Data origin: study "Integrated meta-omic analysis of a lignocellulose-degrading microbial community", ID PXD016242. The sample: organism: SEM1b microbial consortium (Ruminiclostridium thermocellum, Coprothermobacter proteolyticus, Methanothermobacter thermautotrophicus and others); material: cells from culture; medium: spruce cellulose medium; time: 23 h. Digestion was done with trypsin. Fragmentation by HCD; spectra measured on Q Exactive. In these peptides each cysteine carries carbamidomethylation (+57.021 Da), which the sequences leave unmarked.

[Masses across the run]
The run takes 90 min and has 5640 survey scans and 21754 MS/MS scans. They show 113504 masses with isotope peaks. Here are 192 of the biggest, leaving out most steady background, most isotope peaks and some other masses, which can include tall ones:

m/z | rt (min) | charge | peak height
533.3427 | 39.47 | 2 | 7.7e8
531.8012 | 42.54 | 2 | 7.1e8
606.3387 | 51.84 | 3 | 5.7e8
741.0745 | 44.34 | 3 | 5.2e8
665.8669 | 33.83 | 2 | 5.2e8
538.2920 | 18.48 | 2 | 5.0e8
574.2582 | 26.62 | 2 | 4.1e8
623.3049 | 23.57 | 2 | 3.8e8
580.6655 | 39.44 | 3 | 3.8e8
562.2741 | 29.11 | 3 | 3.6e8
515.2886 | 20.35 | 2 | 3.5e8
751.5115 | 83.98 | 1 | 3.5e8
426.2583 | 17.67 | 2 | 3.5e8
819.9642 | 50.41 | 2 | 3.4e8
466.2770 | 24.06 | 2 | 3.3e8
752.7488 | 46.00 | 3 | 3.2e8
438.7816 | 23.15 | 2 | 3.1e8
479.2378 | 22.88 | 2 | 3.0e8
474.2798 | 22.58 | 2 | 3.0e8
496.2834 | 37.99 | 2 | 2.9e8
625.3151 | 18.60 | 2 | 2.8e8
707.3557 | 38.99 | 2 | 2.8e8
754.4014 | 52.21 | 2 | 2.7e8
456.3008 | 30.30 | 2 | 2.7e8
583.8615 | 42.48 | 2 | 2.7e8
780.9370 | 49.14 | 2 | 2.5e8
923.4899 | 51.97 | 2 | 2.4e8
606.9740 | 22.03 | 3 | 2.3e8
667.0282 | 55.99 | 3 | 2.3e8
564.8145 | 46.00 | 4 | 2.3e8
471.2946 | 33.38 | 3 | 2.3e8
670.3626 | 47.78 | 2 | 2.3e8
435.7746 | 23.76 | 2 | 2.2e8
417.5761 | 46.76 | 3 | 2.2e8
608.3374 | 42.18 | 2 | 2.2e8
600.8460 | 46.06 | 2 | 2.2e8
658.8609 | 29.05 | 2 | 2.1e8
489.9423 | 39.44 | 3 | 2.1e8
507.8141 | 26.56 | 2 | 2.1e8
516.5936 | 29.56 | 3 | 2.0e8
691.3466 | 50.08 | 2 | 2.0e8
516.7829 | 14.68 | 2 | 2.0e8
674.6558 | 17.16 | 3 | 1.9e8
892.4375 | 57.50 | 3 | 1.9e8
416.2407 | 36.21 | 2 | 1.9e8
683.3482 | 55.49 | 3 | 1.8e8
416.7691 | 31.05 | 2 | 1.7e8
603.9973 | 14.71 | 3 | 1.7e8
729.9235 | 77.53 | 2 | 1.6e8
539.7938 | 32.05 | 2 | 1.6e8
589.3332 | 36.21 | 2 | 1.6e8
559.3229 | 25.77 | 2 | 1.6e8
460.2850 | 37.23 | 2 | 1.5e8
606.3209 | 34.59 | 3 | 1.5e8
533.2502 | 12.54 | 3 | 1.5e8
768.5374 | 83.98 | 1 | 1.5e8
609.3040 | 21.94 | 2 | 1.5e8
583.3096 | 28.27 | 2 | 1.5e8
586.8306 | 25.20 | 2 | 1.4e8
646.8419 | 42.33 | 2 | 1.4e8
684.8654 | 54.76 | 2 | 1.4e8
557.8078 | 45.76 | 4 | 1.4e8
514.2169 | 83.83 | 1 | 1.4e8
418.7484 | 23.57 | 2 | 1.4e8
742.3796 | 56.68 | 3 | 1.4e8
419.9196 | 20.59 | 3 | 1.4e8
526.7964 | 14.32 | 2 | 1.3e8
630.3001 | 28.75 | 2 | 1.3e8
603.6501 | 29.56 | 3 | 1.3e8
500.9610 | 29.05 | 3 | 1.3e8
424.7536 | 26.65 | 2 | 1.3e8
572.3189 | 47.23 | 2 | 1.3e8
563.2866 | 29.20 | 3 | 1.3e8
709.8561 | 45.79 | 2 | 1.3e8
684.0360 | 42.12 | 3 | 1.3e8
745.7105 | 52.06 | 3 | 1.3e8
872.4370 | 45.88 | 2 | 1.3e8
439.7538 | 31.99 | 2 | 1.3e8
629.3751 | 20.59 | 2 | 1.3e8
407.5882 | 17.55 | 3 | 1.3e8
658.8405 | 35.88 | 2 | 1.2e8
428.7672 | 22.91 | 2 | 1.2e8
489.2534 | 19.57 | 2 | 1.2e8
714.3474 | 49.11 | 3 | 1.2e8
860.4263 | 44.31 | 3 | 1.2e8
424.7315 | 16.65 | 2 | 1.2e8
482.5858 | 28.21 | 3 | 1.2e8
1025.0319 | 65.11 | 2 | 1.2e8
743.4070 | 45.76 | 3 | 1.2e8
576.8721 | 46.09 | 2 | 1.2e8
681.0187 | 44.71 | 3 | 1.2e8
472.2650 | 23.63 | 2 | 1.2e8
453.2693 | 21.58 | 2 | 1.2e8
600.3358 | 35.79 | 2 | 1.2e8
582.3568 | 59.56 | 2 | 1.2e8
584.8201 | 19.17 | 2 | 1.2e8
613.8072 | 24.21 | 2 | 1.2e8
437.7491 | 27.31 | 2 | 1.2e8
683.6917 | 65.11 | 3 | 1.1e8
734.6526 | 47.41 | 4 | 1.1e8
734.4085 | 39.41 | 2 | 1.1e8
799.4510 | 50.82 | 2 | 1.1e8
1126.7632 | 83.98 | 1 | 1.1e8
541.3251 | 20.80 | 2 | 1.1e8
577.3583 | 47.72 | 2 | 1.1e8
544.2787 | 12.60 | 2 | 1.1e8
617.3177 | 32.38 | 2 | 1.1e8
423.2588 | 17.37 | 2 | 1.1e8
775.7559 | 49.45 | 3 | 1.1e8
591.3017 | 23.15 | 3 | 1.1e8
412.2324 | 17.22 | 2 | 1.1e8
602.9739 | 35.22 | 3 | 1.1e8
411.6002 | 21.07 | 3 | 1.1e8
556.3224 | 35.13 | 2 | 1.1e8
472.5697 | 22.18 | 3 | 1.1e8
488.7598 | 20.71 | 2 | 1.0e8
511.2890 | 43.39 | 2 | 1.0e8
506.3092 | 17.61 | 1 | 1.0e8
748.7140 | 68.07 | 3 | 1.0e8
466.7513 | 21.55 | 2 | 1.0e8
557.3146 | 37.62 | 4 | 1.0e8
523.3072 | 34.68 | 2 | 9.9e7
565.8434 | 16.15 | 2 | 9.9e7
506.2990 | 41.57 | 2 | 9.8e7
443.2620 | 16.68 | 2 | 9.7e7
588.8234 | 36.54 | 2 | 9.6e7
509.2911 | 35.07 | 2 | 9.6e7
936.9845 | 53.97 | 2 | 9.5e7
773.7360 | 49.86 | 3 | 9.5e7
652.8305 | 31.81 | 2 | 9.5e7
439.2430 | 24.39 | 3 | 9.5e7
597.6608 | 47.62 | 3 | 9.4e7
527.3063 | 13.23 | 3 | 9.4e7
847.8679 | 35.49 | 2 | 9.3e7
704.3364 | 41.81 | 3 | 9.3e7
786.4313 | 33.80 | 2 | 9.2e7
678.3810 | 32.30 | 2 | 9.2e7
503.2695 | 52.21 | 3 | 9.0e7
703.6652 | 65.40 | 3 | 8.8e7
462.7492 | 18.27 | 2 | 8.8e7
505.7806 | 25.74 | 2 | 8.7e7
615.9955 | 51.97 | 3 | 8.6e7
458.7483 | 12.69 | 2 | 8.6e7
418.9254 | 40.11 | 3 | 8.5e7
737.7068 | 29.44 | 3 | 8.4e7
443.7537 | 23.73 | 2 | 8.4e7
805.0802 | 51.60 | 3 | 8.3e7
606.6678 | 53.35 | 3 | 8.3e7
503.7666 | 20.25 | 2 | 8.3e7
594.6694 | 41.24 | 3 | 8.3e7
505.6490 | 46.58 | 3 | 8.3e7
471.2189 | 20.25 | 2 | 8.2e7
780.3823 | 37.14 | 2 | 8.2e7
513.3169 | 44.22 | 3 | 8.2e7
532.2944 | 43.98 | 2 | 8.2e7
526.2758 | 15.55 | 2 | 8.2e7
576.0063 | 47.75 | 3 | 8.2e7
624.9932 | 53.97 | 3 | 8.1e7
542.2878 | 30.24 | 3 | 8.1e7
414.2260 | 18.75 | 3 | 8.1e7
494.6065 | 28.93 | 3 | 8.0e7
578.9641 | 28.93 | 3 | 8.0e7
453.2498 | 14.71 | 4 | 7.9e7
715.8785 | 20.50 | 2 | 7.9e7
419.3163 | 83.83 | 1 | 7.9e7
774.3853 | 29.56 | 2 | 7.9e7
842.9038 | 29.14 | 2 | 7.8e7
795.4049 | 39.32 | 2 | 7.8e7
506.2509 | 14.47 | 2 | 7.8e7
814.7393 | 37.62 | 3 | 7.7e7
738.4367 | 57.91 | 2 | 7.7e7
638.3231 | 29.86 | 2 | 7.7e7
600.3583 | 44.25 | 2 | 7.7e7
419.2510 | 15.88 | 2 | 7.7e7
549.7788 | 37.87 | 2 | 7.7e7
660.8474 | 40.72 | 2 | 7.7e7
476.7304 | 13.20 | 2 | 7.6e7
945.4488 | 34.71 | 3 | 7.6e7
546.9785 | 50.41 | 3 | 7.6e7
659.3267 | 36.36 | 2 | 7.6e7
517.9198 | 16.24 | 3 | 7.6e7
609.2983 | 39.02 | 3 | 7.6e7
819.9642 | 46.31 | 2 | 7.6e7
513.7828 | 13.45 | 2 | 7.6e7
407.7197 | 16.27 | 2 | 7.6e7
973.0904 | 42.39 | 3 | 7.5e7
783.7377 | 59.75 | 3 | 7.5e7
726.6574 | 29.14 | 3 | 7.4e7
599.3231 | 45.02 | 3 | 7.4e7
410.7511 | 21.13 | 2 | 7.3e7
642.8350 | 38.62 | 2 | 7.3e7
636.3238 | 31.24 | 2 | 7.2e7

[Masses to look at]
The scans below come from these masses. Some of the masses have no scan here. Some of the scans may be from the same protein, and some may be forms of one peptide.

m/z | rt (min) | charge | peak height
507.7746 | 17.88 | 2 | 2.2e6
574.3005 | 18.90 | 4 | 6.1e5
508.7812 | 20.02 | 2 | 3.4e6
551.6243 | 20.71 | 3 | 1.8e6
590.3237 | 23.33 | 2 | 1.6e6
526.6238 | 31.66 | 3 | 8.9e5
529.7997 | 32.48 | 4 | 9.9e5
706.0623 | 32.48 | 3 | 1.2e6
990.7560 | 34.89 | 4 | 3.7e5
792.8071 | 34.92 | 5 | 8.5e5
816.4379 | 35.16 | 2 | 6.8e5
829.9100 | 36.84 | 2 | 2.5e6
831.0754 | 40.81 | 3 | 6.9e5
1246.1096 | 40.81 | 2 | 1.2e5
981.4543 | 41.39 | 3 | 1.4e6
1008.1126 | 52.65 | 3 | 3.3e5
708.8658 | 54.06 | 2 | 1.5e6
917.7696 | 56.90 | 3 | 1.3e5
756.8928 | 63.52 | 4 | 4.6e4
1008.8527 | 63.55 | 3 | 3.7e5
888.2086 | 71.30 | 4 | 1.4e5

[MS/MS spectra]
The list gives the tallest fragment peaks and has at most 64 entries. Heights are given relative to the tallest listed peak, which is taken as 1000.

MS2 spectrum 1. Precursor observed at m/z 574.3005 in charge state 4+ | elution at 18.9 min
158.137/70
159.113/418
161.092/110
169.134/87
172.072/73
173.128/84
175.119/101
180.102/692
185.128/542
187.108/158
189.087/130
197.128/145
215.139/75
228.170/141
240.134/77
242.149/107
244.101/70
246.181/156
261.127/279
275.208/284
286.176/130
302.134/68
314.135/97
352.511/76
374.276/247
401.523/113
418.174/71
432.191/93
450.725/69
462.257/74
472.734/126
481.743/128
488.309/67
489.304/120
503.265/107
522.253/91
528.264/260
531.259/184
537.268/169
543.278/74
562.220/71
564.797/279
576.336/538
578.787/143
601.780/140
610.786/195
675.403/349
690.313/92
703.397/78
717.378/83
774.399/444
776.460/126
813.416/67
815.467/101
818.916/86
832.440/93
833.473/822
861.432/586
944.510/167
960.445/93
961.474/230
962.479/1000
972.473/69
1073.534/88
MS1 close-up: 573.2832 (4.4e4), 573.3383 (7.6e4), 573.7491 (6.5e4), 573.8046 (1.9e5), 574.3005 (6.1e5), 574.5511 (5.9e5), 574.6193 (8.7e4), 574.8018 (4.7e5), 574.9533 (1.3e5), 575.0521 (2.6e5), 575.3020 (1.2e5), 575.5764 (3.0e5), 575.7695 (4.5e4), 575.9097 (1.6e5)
Top candidate: LM(ox)GNVKPSETM(ox)LQGTVSDVKK [99%]
Fragment assignments:
- 275.208: y2
- 374.276: y3
- 489.304: y4
- 576.336: y5
- 675.403: y6
- 833.473: y8
- 261.127: b2
- 432.191: b4
- 531.259: b5
- 972.473: b9
- 1073.534: b10
- 537.268: b10^2+
- 610.786: b11^2+
- 815.467: y8-H2O
- 944.510: y9-NH3
- 197.128: b2-CH4SO
- 528.264: b10-H2O^2+
- 601.780: b11-H2O^2+
- 503.265: a5
- 302.134: internal VSD
- 314.135: internal PSE
- 418.174: internal M(ox)GNV
- 562.220: internal PSETM(ox)

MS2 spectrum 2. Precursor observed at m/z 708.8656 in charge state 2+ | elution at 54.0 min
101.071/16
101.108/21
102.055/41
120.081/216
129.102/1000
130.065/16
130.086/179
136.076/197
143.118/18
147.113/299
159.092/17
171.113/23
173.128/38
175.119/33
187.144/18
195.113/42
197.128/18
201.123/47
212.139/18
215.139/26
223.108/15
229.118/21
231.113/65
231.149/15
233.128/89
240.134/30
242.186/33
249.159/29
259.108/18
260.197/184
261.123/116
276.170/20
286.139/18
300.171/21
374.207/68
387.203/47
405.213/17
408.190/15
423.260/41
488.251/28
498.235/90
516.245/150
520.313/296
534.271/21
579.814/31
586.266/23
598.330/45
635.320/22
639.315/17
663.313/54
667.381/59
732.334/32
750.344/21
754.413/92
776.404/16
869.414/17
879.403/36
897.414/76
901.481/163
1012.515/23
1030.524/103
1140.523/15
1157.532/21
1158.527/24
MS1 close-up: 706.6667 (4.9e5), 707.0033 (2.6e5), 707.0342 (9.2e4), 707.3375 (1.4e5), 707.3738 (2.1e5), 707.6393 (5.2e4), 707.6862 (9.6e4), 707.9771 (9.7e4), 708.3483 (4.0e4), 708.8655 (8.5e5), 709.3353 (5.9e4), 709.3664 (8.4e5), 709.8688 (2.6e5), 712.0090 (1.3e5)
Top candidate: (pyro)-QFKEFSFPYLK [99%]
Fragment assignments:
- 147.113: y1
- 260.197: y2
- 423.260: y3
- 520.313: y4
- 667.381: y5
- 754.413: y6
- 901.481: y7
- 1030.524: y8
- 579.814: y9^2+
- 259.108: b2
- 387.203: b3
- 516.245: b4
- 663.313: b5
- 750.344: b6
- 897.414: b7
- 1157.532: b9
- 129.102: y1-H2O
- 130.086: y1-NH3
- 242.186: y2-H2O
- 1012.515: y8-H2O
- 498.235: b4-H2O
- 732.334: b6-H2O
- 879.403: b7-H2O
- 231.113: a2
- 488.251: a4
- 635.320: a5
- 869.414: a7
- 233.128: internal PY-CO
- 261.123: internal PY
- 276.170: internal FK
- 374.207: internal PYL
- 405.213: internal FKE
- 408.190: internal FPY
- 101.071: imm Q
- 101.108: imm K
- 102.055: imm E
- 120.081: imm F
- 136.076: imm Y
- 1158.527: b9 isotope

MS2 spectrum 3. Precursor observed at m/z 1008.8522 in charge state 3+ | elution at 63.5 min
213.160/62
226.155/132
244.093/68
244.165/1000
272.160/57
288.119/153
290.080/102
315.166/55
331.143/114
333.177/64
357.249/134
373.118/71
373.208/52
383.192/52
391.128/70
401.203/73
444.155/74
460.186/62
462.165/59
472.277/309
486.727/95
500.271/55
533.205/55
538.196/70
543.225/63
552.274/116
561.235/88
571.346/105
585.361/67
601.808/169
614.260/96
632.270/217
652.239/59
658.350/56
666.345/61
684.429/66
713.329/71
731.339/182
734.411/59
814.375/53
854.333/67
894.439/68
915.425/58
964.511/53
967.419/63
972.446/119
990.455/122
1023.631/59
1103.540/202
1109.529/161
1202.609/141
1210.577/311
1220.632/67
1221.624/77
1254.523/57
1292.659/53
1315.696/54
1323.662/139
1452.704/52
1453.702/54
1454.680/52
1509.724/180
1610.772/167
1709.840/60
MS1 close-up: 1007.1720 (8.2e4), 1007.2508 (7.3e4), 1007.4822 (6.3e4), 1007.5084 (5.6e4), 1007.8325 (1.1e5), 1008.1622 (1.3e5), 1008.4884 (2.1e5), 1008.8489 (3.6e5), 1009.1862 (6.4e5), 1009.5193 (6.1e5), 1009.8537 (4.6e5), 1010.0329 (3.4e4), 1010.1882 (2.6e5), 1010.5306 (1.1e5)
Top candidate: VACETAVTTGLVLVTGEITTNCYVDIPK [99%]
Fragment assignments:
- 244.165: y2
- 357.249: y3
- 472.277: y4
- 571.346: y5
- 734.411: y6
- 894.439: y7
- 1109.529: y9
- 1210.577: y10
- 1323.662: y11
- 1452.704: y12
- 1509.724: y13
- 1610.772: y14
- 1709.840: y15
- 331.143: b3
- 460.186: b4
- 561.235: b5
- 632.270: b6
- 731.339: b7
- 990.455: b10
- 1103.540: b11
- 1202.609: b12
- 1315.696: b13
- 226.155: y2-H2O
- 543.225: b5-H2O
- 614.260: b6-H2O
- 713.329: b7-H2O
- 814.375: b8-H2O
- 915.425: b9-H2O
- 972.446: b10-H2O
- 213.160: internal LV
- 272.160: internal TAV
- 288.119: internal TGE
- 290.080: internal CE
- 373.118: internal CET-H2O
- 373.208: internal TAVT
- 391.128: internal CET
- 401.203: internal ETAV
- 462.165: internal ACET
- 538.196: internal CYVD
- 1453.702: y12 isotope

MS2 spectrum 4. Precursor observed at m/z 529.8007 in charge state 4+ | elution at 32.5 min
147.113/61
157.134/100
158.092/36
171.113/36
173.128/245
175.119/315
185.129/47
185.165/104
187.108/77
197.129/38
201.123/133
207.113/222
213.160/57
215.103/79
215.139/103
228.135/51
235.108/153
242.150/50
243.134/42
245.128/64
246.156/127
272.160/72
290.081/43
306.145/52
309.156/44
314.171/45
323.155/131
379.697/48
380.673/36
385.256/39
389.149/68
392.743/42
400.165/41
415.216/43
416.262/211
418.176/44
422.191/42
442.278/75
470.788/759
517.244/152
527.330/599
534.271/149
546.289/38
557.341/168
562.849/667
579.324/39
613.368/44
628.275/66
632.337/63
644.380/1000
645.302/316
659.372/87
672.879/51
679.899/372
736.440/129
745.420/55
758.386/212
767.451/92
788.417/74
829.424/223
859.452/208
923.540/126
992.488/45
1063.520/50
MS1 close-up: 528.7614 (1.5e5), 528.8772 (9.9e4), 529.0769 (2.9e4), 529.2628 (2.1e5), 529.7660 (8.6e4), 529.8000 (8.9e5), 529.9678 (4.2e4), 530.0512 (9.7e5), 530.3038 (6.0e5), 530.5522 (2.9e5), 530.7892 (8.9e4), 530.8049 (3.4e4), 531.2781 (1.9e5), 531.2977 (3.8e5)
Top candidate: KCEVQLAYAIGVARPVSVR [99%]
Fragment assignments:
- 175.119: y1
- 557.341: y5
- 392.743: y7^2+
- 442.278: y8^2+
- 470.788: y9^2+
- 527.330: y10^2+
- 562.849: y11^2+
- 644.380: y12^2+
- 679.899: y13^2+
- 736.440: y14^2+
- 418.176: b3
- 517.244: b4
- 645.302: b5
- 323.155: b5^2+
- 758.386: b6
- 379.697: b6^2+
- 829.424: b7
- 415.216: b7^2+
- 992.488: b8
- 1063.520: b9
- 158.092: y1-NH3
- 767.451: y7-NH3
- 923.540: y9-NH3
- 400.165: b3-H2O
- 628.275: b5-NH3
- 157.134: internal LA-CO
- 171.113: internal IG
- 185.129: internal LA
- 187.108: internal VS
- 197.129: internal PV
- 207.113: internal AY-CO
- 228.135: internal VQ
- 235.108: internal AY
- 242.150: internal QL
- 290.081: internal CE
- 306.145: internal AYA
- 389.149: internal CEV

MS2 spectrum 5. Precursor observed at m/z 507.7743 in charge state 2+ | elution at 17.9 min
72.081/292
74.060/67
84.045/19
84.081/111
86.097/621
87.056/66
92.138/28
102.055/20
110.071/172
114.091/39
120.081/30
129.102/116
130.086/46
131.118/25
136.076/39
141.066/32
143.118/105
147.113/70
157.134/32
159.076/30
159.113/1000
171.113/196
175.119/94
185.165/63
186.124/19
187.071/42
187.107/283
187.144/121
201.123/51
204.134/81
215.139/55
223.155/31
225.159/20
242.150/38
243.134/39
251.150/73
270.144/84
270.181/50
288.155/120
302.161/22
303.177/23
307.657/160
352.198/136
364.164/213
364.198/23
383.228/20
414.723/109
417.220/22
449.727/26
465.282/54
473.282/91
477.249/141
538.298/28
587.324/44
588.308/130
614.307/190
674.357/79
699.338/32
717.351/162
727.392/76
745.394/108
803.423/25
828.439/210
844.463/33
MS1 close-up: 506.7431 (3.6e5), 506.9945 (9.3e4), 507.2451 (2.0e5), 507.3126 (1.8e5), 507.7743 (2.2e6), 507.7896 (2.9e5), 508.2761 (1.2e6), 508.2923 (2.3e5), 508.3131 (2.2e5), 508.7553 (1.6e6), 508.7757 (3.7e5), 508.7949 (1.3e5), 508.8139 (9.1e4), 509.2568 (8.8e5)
Top candidate: SVTLHICGK [99%]
Fragment assignments:
- 147.113: y1
- 204.134: y2
- 364.164: y3
- 477.249: y4
- 614.307: y5
- 307.657: y5^2+
- 727.392: y6
- 364.198: y6^2+
- 828.439: y7
- 414.723: y7^2+
- 187.107: b2
- 288.155: b3
- 538.298: b5
- 129.102: y1-H2O
- 130.086: y1-NH3
- 186.124: y2-H2O
- 270.144: b3-H2O
- 383.228: b4-H2O
- 159.113: a2
- 187.144: internal TL-CO
- 201.123: internal VT
- 215.139: internal TL
- 223.155: internal LH-CO
- 251.150: internal LH
- 352.198: internal TLH
- 465.282: internal TLHI
- 72.081: imm V
- 74.060: imm T
- 84.081: imm K-NH3
- 86.097: imm L/I
- 110.071: imm H

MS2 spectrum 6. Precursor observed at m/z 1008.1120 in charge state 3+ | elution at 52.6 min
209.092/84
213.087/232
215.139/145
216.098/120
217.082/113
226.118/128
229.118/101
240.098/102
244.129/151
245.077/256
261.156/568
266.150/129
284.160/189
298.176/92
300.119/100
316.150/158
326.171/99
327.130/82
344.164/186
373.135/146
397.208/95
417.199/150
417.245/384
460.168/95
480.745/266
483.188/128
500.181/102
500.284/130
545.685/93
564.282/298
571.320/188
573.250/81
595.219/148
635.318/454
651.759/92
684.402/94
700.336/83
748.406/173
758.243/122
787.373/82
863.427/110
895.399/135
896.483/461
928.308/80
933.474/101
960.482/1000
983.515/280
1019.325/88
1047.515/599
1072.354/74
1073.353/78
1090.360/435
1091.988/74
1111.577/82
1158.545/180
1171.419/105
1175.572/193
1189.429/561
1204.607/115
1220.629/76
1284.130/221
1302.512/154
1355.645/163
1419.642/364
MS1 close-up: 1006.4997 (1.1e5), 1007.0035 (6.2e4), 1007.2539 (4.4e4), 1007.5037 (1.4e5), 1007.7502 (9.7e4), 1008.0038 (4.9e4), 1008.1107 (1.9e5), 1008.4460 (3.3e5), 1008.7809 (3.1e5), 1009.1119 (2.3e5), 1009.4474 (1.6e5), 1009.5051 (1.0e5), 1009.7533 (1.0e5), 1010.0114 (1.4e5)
Top candidate: YGFDCDTCAVLTSIDEQSPDIAM(ox)GVNK [99%]
Fragment assignments:
- 261.156: y2
- 417.245: y4
- 564.282: y5
- 635.318: y6
- 748.406: y7
- 863.427: y8
- 960.482: y9
- 480.745: y9^2+
- 1047.515: y10
- 1175.572: y11
- 1419.642: y13
- 483.188: b4
- 758.243: b6
- 1019.325: b8
- 1090.360: b9
- 1189.429: b10
- 1302.512: b11
- 244.129: y2-NH3
- 500.284: y5-CH4SO
- 571.320: y6-CH4SO
- 684.402: y7-CH4SO
- 896.483: y9-CH4SO
- 983.515: y10-CH4SO
- 1111.577: y11-CH4SO
- 1158.545: y11-NH3
- 1355.645: y13-CH4SO
- 1072.354: b9-H2O
- 1171.419: b10-H2O
- 213.087: internal PD
- 215.139: internal LT
- 216.098: internal QS
- 217.082: internal DT
- 229.118: internal ID
- 245.077: internal DE
- 300.119: internal SPD
- 316.150: internal SID
- 326.171: internal PDI
- 373.135: internal DEQ
- 397.208: internal PDIA
- 417.199: internal TSID
- 460.168: internal DEQS
- 1073.353: b9-H2O isotope

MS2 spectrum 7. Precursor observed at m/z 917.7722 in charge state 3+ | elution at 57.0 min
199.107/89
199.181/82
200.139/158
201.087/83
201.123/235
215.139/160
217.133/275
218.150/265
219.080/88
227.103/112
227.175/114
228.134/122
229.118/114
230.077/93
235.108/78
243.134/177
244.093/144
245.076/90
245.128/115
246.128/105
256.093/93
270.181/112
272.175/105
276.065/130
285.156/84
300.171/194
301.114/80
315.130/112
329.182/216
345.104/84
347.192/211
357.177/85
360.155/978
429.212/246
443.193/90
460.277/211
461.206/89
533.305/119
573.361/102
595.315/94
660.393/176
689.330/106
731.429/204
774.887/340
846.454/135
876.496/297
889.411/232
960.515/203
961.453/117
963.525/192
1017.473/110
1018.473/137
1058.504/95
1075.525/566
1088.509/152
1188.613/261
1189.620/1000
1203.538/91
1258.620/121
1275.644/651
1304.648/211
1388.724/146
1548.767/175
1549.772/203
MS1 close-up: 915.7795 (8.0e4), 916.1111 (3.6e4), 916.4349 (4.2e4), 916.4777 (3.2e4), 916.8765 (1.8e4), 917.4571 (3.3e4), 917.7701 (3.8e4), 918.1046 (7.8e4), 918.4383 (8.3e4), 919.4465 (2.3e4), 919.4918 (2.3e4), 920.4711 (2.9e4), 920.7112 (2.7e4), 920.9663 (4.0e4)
Top candidate: IWELM(ox)AEAGADCISIDNDASLLEAK [99%]
Fragment assignments:
- 218.150: y2
- 347.192: y3
- 460.277: y4
- 573.361: y5
- 660.393: y6
- 731.429: y7
- 846.454: y8
- 1075.525: y10
- 1188.613: y11
- 1275.644: y12
- 1388.724: y13
- 1548.767: y14
- 774.887: y14^2+
- 300.171: b2
- 429.212: b3
- 689.330: b5
- 889.411: b7
- 1017.473: b9
- 1088.509: b10
- 1203.538: b11
- 200.139: y2-H2O
- 201.123: y2-NH3
- 329.182: y3-H2O
- 1058.504: y10-NH3
- 1258.620: y12-NH3
- 272.175: a2
- 199.181: internal LL-CO
- 201.087: internal AE
- 215.139: internal EL-CO
- 219.080: internal M(ox)A
- 227.175: internal LL
- 229.118: internal ID
- 230.077: internal DN
- 243.134: internal EL
- 244.093: internal GAD
- 276.065: internal DC
- 301.114: internal NDA
- 315.130: internal AGAD
- 345.104: internal DND
- 461.206: internal ELM(ox)A
- 1018.473: b9 isotope
- 1549.772: y14 isotope

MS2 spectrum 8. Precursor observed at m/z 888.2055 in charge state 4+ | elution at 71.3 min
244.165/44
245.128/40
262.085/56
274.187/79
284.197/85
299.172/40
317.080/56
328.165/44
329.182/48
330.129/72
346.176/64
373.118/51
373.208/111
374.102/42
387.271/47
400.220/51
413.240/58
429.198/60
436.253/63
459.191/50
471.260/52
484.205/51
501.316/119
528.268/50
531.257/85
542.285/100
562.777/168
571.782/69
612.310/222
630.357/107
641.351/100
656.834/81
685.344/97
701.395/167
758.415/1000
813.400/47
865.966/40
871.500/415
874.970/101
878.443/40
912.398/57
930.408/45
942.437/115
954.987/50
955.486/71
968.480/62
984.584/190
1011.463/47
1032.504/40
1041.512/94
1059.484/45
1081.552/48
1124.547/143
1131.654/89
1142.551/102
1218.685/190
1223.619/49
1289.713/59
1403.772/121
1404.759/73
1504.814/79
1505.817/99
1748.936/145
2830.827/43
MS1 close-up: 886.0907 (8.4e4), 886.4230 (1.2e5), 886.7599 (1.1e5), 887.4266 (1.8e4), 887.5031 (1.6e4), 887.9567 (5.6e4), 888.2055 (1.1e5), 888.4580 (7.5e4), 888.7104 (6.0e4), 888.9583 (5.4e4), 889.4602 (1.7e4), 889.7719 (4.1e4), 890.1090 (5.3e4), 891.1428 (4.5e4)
Top candidate: IVAEEVGDEVTVAGAVTCPFTNASFLIGAENLVR as its M+1 isotope [99%]
Fragment assignments:
- 274.187: y2
- 387.271: y3
- 501.316: y4
- 630.357: y5
- 701.395: y6
- 758.415: y7
- 871.500: y8
- 436.253: y8^2+
- 984.584: y9
- 1131.654: y10
- 1218.685: y11
- 1289.713: y12
- 1403.772: y13
- 1504.814: y14
- 1748.936: y16
- 874.970: y16^2+
- 954.987: y17^2+
- 284.197: b3
- 413.240: b4
- 542.285: b5
- 641.351: b6
- 813.400: b8
- 942.437: b9
- 1041.512: b10
- 1142.551: b11
- 865.966: y16-H2O^2+
- 1081.552: y20-H2O^2+
- 1124.547: b11-H2O
- 1223.619: b12-H2O
- 245.128: internal PF
- 262.085: internal TC
- 299.172: internal VAGA
- 328.165: internal PFT-H2O
- 329.182: internal TVAG
- 330.129: internal AEE
- 346.176: internal PFT
- 429.198: internal VAEE
- 531.257: internal PFTNA
- 955.486: y17^2+ isotope
- 1505.817: y14 isotope

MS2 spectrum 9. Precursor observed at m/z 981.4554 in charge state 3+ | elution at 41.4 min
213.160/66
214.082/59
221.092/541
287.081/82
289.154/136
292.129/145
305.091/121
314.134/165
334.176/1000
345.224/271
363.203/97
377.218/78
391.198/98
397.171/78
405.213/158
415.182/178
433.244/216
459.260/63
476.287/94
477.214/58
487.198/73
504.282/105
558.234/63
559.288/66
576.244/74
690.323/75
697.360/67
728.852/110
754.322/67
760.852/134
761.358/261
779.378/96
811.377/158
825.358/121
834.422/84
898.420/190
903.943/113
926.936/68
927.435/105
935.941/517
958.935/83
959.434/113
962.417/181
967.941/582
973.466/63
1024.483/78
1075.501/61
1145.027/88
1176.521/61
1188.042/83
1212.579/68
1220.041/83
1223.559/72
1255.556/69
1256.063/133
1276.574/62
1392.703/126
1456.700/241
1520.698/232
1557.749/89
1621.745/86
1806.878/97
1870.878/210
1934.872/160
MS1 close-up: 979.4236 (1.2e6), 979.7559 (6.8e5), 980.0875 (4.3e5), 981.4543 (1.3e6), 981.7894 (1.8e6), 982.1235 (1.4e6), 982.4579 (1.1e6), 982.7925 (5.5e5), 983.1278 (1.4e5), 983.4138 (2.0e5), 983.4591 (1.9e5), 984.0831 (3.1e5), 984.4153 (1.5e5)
Top candidate: GYIVASGCSLPTDTPFSNIHAM(ox)M(ox)DAVR [99%]
Fragment assignments:
- 345.224: y3
- 754.322: y6
- 825.358: y7
- 962.417: y8
- 1075.501: y9
- 1276.574: y11
- 1520.698: y13
- 760.852: y13^2+
- 1621.745: y14
- 811.377: y14^2+
- 1934.872: y17
- 967.941: y17^2+
- 1024.483: y18^2+
- 1176.521: y21^2+
- 1220.041: y22^2+
- 1255.556: y23^2+
- 221.092: b2
- 334.176: b3
- 433.244: b4
- 504.282: b5
- 690.323: y6-CH4SO
- 761.358: y7-CH4SO
- 898.420: y8-CH4SO
- 1212.579: y11-CH4SO
- 1456.700: y13-CH4SO
- 728.852: y13-CH4SO^2+
- 1557.749: y14-CH4SO
- 779.378: y14-CH4SO^2+
- 1870.878: y17-CH4SO
- 935.941: y17-CH4SO^2+
- 958.935: y17-H2O^2+
- 959.434: y17-NH3^2+
- 1188.042: y22-CH4SO^2+
- 1223.559: y23-CH4SO^2+
- 476.287: a5
- 213.160: internal IV
- 287.081: internal SGC-H2O
- 305.091: internal SGC
- 314.134: internal PTD
- 415.182: internal PTDT
- 559.288: internal PFSNI
- 1256.063: y23^2+ isotope

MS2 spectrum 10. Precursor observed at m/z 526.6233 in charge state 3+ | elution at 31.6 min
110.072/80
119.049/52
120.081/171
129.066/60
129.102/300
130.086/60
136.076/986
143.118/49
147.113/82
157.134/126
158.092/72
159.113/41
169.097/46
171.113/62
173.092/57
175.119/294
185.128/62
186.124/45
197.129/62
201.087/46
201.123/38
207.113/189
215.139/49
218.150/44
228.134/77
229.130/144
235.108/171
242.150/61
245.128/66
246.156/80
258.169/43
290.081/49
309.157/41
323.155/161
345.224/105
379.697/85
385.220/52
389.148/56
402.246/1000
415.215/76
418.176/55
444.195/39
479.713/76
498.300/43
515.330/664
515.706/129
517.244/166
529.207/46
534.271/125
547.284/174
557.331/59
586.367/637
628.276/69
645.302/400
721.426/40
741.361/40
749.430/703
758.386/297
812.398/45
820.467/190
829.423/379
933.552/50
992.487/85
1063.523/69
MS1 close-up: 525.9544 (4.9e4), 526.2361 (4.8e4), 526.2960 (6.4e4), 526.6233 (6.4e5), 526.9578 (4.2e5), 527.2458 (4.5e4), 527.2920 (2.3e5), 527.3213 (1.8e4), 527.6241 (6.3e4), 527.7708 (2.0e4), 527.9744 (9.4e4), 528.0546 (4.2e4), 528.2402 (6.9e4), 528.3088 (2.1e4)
Compared with scan 4, this peptide measures about 538.33 Da lighter. Recurring here: that scan's b5^2+, b6, b6^2+, b7, b7^2+, b8, b9 and y1. Shifted by that mass, divided by the ion's charge: scan 4's y10^2+ to 258.169 (y5^2+ here).
Top candidate: KCEVQLAYAIGVAR [99%]
Fragment assignments:
- 175.119: y1
- 246.156: y2
- 345.224: y3
- 402.246: y4
- 515.330: y5
- 258.169: y5^2+
- 586.367: y6
- 749.430: y7
- 820.467: y8
- 933.552: y9
- 418.176: b3
- 517.244: b4
- 645.302: b5
- 323.155: b5^2+
- 758.386: b6
- 379.697: b6^2+
- 829.423: b7
- 415.215: b7^2+
- 992.487: b8
- 1063.523: b9
- 158.092: y1-NH3
- 229.130: y2-NH3
- 385.220: y4-NH3
- 498.300: y5-NH3
- 628.276: b5-NH3
- 741.361: b6-NH3
- 812.398: b7-NH3
- 143.118: internal IG-CO
- 157.134: internal LA-CO
- 171.113: internal IG
- 185.128: internal LA
- 207.113: internal AY-CO
- 228.134: internal VQ
- 235.108: internal AY
- 242.150: internal QL
- 290.081: internal CE
- 389.148: internal CEV
- 136.076: imm Y

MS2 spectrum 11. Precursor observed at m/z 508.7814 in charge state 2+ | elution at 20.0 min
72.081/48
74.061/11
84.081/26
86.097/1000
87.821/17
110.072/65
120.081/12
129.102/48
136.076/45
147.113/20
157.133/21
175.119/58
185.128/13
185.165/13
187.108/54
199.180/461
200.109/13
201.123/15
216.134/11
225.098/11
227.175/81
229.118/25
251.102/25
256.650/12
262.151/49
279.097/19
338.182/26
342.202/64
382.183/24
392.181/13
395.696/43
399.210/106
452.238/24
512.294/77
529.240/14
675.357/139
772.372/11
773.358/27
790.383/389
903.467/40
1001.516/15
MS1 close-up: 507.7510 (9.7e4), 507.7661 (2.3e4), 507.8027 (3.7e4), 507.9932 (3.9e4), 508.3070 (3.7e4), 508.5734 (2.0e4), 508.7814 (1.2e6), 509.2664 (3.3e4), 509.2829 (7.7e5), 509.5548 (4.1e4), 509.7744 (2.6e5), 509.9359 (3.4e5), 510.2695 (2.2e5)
Top candidate: LIDYIHSR [99%]
Fragment assignments:
- 175.119: y1
- 262.151: y2
- 399.210: y3
- 512.294: y4
- 256.650: y4^2+
- 675.357: y5
- 338.182: y5^2+
- 790.383: y6
- 395.696: y6^2+
- 903.467: y7
- 452.238: y7^2+
- 227.175: b2
- 342.202: b3
- 382.183: y3-NH3
- 772.372: y6-H2O
- 773.358: y6-NH3
- 199.180: a2
- 201.123: internal ID-CO
- 225.098: internal HS
- 229.118: internal ID
- 251.102: internal DY-CO
- 279.097: internal DY
- 392.181: internal IDY
- 529.240: internal DYIH
- 86.097: imm L/I
- 110.072: imm H
- 136.076: imm Y

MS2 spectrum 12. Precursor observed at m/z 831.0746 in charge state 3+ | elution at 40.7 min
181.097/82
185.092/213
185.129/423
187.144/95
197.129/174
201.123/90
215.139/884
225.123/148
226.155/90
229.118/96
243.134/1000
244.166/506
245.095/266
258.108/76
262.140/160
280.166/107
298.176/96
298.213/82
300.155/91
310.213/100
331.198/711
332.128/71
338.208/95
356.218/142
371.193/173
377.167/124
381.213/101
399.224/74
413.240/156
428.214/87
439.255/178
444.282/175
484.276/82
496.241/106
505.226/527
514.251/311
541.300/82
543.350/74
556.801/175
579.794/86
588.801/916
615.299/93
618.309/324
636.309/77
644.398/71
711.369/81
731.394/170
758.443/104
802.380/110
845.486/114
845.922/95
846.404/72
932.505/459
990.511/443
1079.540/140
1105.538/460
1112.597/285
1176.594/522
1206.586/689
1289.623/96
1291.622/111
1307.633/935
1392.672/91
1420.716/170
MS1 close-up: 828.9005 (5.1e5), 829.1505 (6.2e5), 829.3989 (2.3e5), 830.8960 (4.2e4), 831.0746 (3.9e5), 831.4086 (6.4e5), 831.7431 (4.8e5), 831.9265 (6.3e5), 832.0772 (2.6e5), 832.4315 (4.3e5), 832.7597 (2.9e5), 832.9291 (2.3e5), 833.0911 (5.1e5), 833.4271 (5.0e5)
Top candidate: AIIDAGCTPSLTDPM(ox)SSNTVISPK [99%]
Fragment assignments:
- 244.166: y2
- 331.198: y3
- 444.282: y4
- 543.350: y5
- 644.398: y6
- 758.443: y7
- 932.505: y9
- 1079.540: y10
- 1176.594: y11
- 588.801: y11^2+
- 1291.622: y12
- 1392.672: y13
- 185.129: b2
- 298.213: b3
- 413.240: b4
- 484.276: b5
- 541.300: b6
- 802.380: b8
- 226.155: y2-H2O
- 1112.597: y11-CH4SO
- 556.801: y11-CH4SO^2+
- 579.794: y11-H2O^2+
- 280.166: internal PSL-H2O
- 298.176: internal PSL
- 300.155: internal IDA
- 332.128: internal PM(ox)S
- 399.224: internal TPSL
- 514.251: internal PSLTD

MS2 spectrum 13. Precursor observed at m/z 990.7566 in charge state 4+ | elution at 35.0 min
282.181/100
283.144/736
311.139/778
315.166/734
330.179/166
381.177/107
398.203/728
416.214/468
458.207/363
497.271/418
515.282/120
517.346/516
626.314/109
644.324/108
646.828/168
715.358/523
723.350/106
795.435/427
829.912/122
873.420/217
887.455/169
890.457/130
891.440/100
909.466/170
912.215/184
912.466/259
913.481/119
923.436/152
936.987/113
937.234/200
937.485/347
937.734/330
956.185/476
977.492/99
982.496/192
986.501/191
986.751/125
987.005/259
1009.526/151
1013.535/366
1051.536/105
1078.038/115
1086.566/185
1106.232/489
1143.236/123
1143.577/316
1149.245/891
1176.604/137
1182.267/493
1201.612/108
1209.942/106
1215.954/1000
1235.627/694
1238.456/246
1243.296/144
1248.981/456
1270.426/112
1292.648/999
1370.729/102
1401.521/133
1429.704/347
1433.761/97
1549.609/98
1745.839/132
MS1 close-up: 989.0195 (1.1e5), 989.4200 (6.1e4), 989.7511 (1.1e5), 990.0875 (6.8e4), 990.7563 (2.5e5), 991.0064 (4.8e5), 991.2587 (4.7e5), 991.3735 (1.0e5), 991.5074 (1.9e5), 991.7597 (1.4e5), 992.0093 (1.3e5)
Top candidate: SQVTVEYDGDKPVRVDTVLISTQHGPEVDYDTIKR [99%]
Fragment assignments:
- 517.346: y4
- 795.435: y6
- 1009.526: y8
- 1235.627: y10
- 1292.648: y11
- 646.828: y11^2+
- 1429.704: y12
- 715.358: y12^2+
- 829.912: y14^2+
- 1745.839: y15
- 873.420: y15^2+
- 986.501: y17^2+
- 1086.566: y19^2+
- 913.481: y24^3+
- 1433.761: y25^2+
- 956.185: y25^3+
- 1013.535: y27^3+
- 1106.232: y29^3+
- 1149.245: y30^3+
- 1182.267: y31^3+
- 1215.954: y32^3+
- 912.215: y32^4+
- 1248.981: y33^3+
- 936.987: y33^4+
- 315.166: b3
- 416.214: b4
- 515.282: b5
- 644.324: b6
- 1051.536: b19^2+
- 398.203: b4-H2O
- 497.271: b5-H2O
- 626.314: b6-H2O
- 912.466: y32^4+ isotope
- 937.234: y33^4+ isotope
- 937.485: y33^4+ 2nd isotope
- 937.734: y33^4+ 3rd isotope
- 987.005: y17^2+ isotope

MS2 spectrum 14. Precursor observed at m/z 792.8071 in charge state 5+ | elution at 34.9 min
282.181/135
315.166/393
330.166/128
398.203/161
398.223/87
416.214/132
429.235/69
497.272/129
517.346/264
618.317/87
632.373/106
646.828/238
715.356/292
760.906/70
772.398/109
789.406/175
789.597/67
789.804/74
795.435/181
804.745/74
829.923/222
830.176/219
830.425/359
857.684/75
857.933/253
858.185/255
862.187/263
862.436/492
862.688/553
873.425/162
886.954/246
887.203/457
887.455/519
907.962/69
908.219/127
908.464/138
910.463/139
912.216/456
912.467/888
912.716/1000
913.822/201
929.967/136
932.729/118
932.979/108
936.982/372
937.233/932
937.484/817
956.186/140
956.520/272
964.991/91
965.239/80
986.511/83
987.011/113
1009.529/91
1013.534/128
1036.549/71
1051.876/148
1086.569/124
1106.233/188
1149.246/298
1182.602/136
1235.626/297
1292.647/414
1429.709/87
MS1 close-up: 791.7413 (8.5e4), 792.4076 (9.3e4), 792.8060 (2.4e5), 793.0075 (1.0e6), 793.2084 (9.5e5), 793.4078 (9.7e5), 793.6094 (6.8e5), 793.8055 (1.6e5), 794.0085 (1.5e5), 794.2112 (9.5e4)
Same neutral mass as scan 13, in a different charge state and at about the same time. The peaks in common include that scan's y12^2+, y15^2+, y17^2+, y19^2+, y25^3+, y27^3+, y29^3+ and y30^3+.
Top candidate: SQVTVEYDGDKPVRVDTVLISTQHGPEVDYDTIKR [99%]
Fragment assignments:
- 517.346: y4
- 632.373: y5
- 795.435: y6
- 398.223: y6^2+
- 910.463: y7
- 1009.529: y8
- 1235.626: y10
- 618.317: y10^2+
- 1292.647: y11
- 646.828: y11^2+
- 1429.709: y12
- 715.356: y12^2+
- 873.425: y15^2+
- 929.967: y16^2+
- 986.511: y17^2+
- 1086.569: y19^2+
- 956.186: y25^3+
- 1013.534: y27^3+
- 1051.876: y28^3+
- 1106.233: y29^3+
- 1149.246: y30^3+
- 315.166: b3
- 416.214: b4
- 398.203: b4-H2O
- 497.272: b5-H2O
- 789.406: prec-NH3^5+
- 330.166: internal TVE
- 429.235: internal VTVE
- 956.520: y25^3+ isotope
- 987.011: y17^2+ isotope

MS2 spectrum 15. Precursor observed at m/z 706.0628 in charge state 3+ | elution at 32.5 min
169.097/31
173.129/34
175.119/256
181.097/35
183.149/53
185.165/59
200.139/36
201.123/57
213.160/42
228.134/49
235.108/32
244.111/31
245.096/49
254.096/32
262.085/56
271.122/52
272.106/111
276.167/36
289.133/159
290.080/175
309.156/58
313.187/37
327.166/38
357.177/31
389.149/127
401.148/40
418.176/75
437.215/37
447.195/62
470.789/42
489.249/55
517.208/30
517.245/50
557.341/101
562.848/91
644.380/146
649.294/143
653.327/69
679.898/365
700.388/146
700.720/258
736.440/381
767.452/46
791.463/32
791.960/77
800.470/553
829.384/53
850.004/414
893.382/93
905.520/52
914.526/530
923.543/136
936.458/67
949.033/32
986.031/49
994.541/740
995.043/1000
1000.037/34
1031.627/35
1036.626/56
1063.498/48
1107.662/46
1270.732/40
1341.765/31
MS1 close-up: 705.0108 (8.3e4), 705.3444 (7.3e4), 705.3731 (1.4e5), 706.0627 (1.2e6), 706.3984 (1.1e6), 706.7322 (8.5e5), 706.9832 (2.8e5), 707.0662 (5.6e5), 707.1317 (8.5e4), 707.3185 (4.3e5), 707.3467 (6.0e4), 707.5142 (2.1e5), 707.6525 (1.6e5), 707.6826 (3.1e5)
Same neutral mass as scan 4, in a different charge state and at about the same time. Recurring here: scan 4's b4, y1, y5, y9^2+, y11^2+, y12^2+, y13^2+ and y14^2+.
Top candidate: KCEVQLAYAIGVARPVSVR [99%]
Fragment assignments:
- 175.119: y1
- 557.341: y5
- 470.789: y9^2+
- 562.848: y11^2+
- 644.380: y12^2+
- 679.898: y13^2+
- 736.440: y14^2+
- 800.470: y15^2+
- 850.004: y16^2+
- 914.526: y17^2+
- 994.541: y18^2+
- 289.133: b2
- 418.176: b3
- 517.245: b4
- 767.452: y7-NH3
- 923.543: y9-NH3
- 1036.626: y10-NH3
- 1107.662: y11-NH3
- 1270.732: y12-NH3
- 1341.765: y13-NH3
- 791.463: y15-H2O^2+
- 791.960: y15-NH3^2+
- 905.520: y17-H2O^2+
- 986.031: y18-NH3^2+
- 271.122: b2-H2O
- 272.106: b2-NH3
- 401.148: b3-NH3
- 489.249: a4
- 700.388: prec-NH3^3+
- 200.139: internal VQ-CO
- 228.134: internal VQ
- 235.108: internal AY
- 262.085: internal CE-CO
- 290.080: internal CE
- 313.187: internal QLA
- 357.177: internal EVQ
- 389.149: internal CEV
- 517.208: internal CEVQ
- 700.720: prec-NH3^3+ isotope
- 995.043: y18^2+ isotope

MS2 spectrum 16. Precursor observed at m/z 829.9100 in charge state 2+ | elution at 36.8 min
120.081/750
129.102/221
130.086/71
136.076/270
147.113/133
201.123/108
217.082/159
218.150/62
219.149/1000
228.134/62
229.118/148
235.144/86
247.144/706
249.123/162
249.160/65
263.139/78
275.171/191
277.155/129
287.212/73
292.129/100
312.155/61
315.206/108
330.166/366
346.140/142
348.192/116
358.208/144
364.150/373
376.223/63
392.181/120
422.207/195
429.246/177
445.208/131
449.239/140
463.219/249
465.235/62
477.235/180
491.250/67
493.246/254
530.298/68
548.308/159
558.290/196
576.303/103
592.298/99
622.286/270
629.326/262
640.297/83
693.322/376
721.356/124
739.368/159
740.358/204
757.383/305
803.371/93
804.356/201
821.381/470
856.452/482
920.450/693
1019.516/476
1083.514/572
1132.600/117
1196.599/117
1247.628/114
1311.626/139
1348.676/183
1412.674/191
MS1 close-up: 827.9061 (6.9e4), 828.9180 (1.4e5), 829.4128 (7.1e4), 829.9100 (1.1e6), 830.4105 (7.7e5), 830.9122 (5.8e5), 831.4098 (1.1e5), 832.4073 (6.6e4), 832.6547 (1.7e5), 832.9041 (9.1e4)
Top candidate: VFTDLYVQAEAM(ox)GAK [99%]
Fragment assignments:
- 147.113: y1
- 218.150: y2
- 275.171: y3
- 422.207: y4
- 493.246: y5
- 622.286: y6
- 693.322: y7
- 821.381: y8
- 920.450: y9
- 1083.514: y10
- 1196.599: y11
- 1311.626: y12
- 1412.674: y13
- 247.144: b2
- 348.192: b3
- 463.219: b4
- 576.303: b5
- 739.368: b6
- 129.102: y1-H2O
- 130.086: y1-NH3
- 201.123: y2-NH3
- 358.208: y4-CH4SO
- 429.246: y5-CH4SO
- 629.326: y7-CH4SO
- 757.383: y8-CH4SO
- 803.371: y8-H2O
- 804.356: y8-NH3
- 856.452: y9-CH4SO
- 1132.600: y11-CH4SO
- 1247.628: y12-CH4SO
- 1348.676: y13-CH4SO
- 445.208: b4-H2O
- 558.290: b5-H2O
- 721.356: b6-H2O
- 1019.516: b9-H2O
- 219.149: a2
- 548.308: a5
- 217.082: internal TD
- 228.134: internal VQ
- 229.118: internal DL
- 235.144: internal YV-CO
- 249.123: internal FT
- 249.160: internal LY-CO
- 263.139: internal YV
- 277.155: internal LY
- 312.155: internal TDL-H2O
- 330.166: internal TDL
- 346.140: internal FTD-H2O
- 364.150: internal FTD
- 376.223: internal LYV
- 392.181: internal DLY
- 477.235: internal FTDL
- 491.250: internal DLYV
- 120.081: imm F
- 136.076: imm Y

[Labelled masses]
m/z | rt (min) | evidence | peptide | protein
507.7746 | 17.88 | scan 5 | SVTLHICGK | Methyltransferase MtaA/CmuA family (A3DJ55)
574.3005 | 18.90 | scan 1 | LM(ox)GNVKPSETM(ox)LQGTVSDVKK | Methyltransferase MtaA/CmuA family (A3DJ55)
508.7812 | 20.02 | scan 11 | LIDYIHSR | Methyltransferase MtaA/CmuA family (A3DJ55)
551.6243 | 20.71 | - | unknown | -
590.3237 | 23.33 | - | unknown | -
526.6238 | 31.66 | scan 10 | KCEVQLAYAIGVAR | metK
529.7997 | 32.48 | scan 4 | KCEVQLAYAIGVARPVSVR | metK
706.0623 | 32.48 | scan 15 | KCEVQLAYAIGVARPVSVR | metK
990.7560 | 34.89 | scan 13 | SQVTVEYDGDKPVRVDTVLISTQHGPEVDYDTIKR | metK
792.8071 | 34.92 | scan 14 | SQVTVEYDGDKPVRVDTVLISTQHGPEVDYDTIKR | metK
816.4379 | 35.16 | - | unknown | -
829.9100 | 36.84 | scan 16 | VFTDLYVQAEAM(ox)GAK | Methyltransferase MtaA/CmuA family (A3DJ55)
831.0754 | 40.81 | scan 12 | AIIDAGCTPSLTDPM(ox)SSNTVISPK | Methyltransferase MtaA/CmuA family (A3DJ55)
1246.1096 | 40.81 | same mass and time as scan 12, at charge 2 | AIIDAGCTPSLTDPM(ox)SSNTVISPK | Methyltransferase MtaA/CmuA family (A3DJ55)
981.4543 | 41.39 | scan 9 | GYIVASGCSLPTDTPFSNIHAM(ox)M(ox)DAVR | Methyltransferase MtaA/CmuA family (A3DJ55)
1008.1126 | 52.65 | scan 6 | YGFDCDTCAVLTSIDEQSPDIAM(ox)GVNK | metK
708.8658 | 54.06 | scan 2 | (pyro)-QFKEFSFPYLK | Methyltransferase MtaA/CmuA family (A3DJ55)
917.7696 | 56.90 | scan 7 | IWELM(ox)AEAGADCISIDNDASLLEAK | Methyltransferase MtaA/CmuA family (A3DJ55)
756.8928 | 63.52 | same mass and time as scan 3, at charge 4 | VACETAVTTGLVLVTGEITTNCYVDIPK | metK
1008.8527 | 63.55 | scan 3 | VACETAVTTGLVLVTGEITTNCYVDIPK | metK
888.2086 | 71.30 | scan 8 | IVAEEVGDEVTVAGAVTCPFTNASFLIGAENLVR as its M+1 isotope | Methyltransferase MtaA/CmuA family (A3DJ55)

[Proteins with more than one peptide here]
- Scans 1, 2, 5, 7, 8, 9, 11, 12 and 16: 9 peptides of Methyltransferase MtaA/CmuA family (Cthe_2785, A3DJ55, Acetivibrio thermocellus). These scans cover residues 70-84, 129-162, 188-222, 224-231, 234-242, 246-270, 279-299 and 314-340 of its 372 residues.
- Scans 3, 4, 6, 10, 13, 14 and 15: 5 peptides of S-adenosylmethionine synthase (metK, A3DHM4, Acetivibrio thermocellus). These scans cover residues 40-67, 83-109, 178-212 and 305-323 of its 397 residues.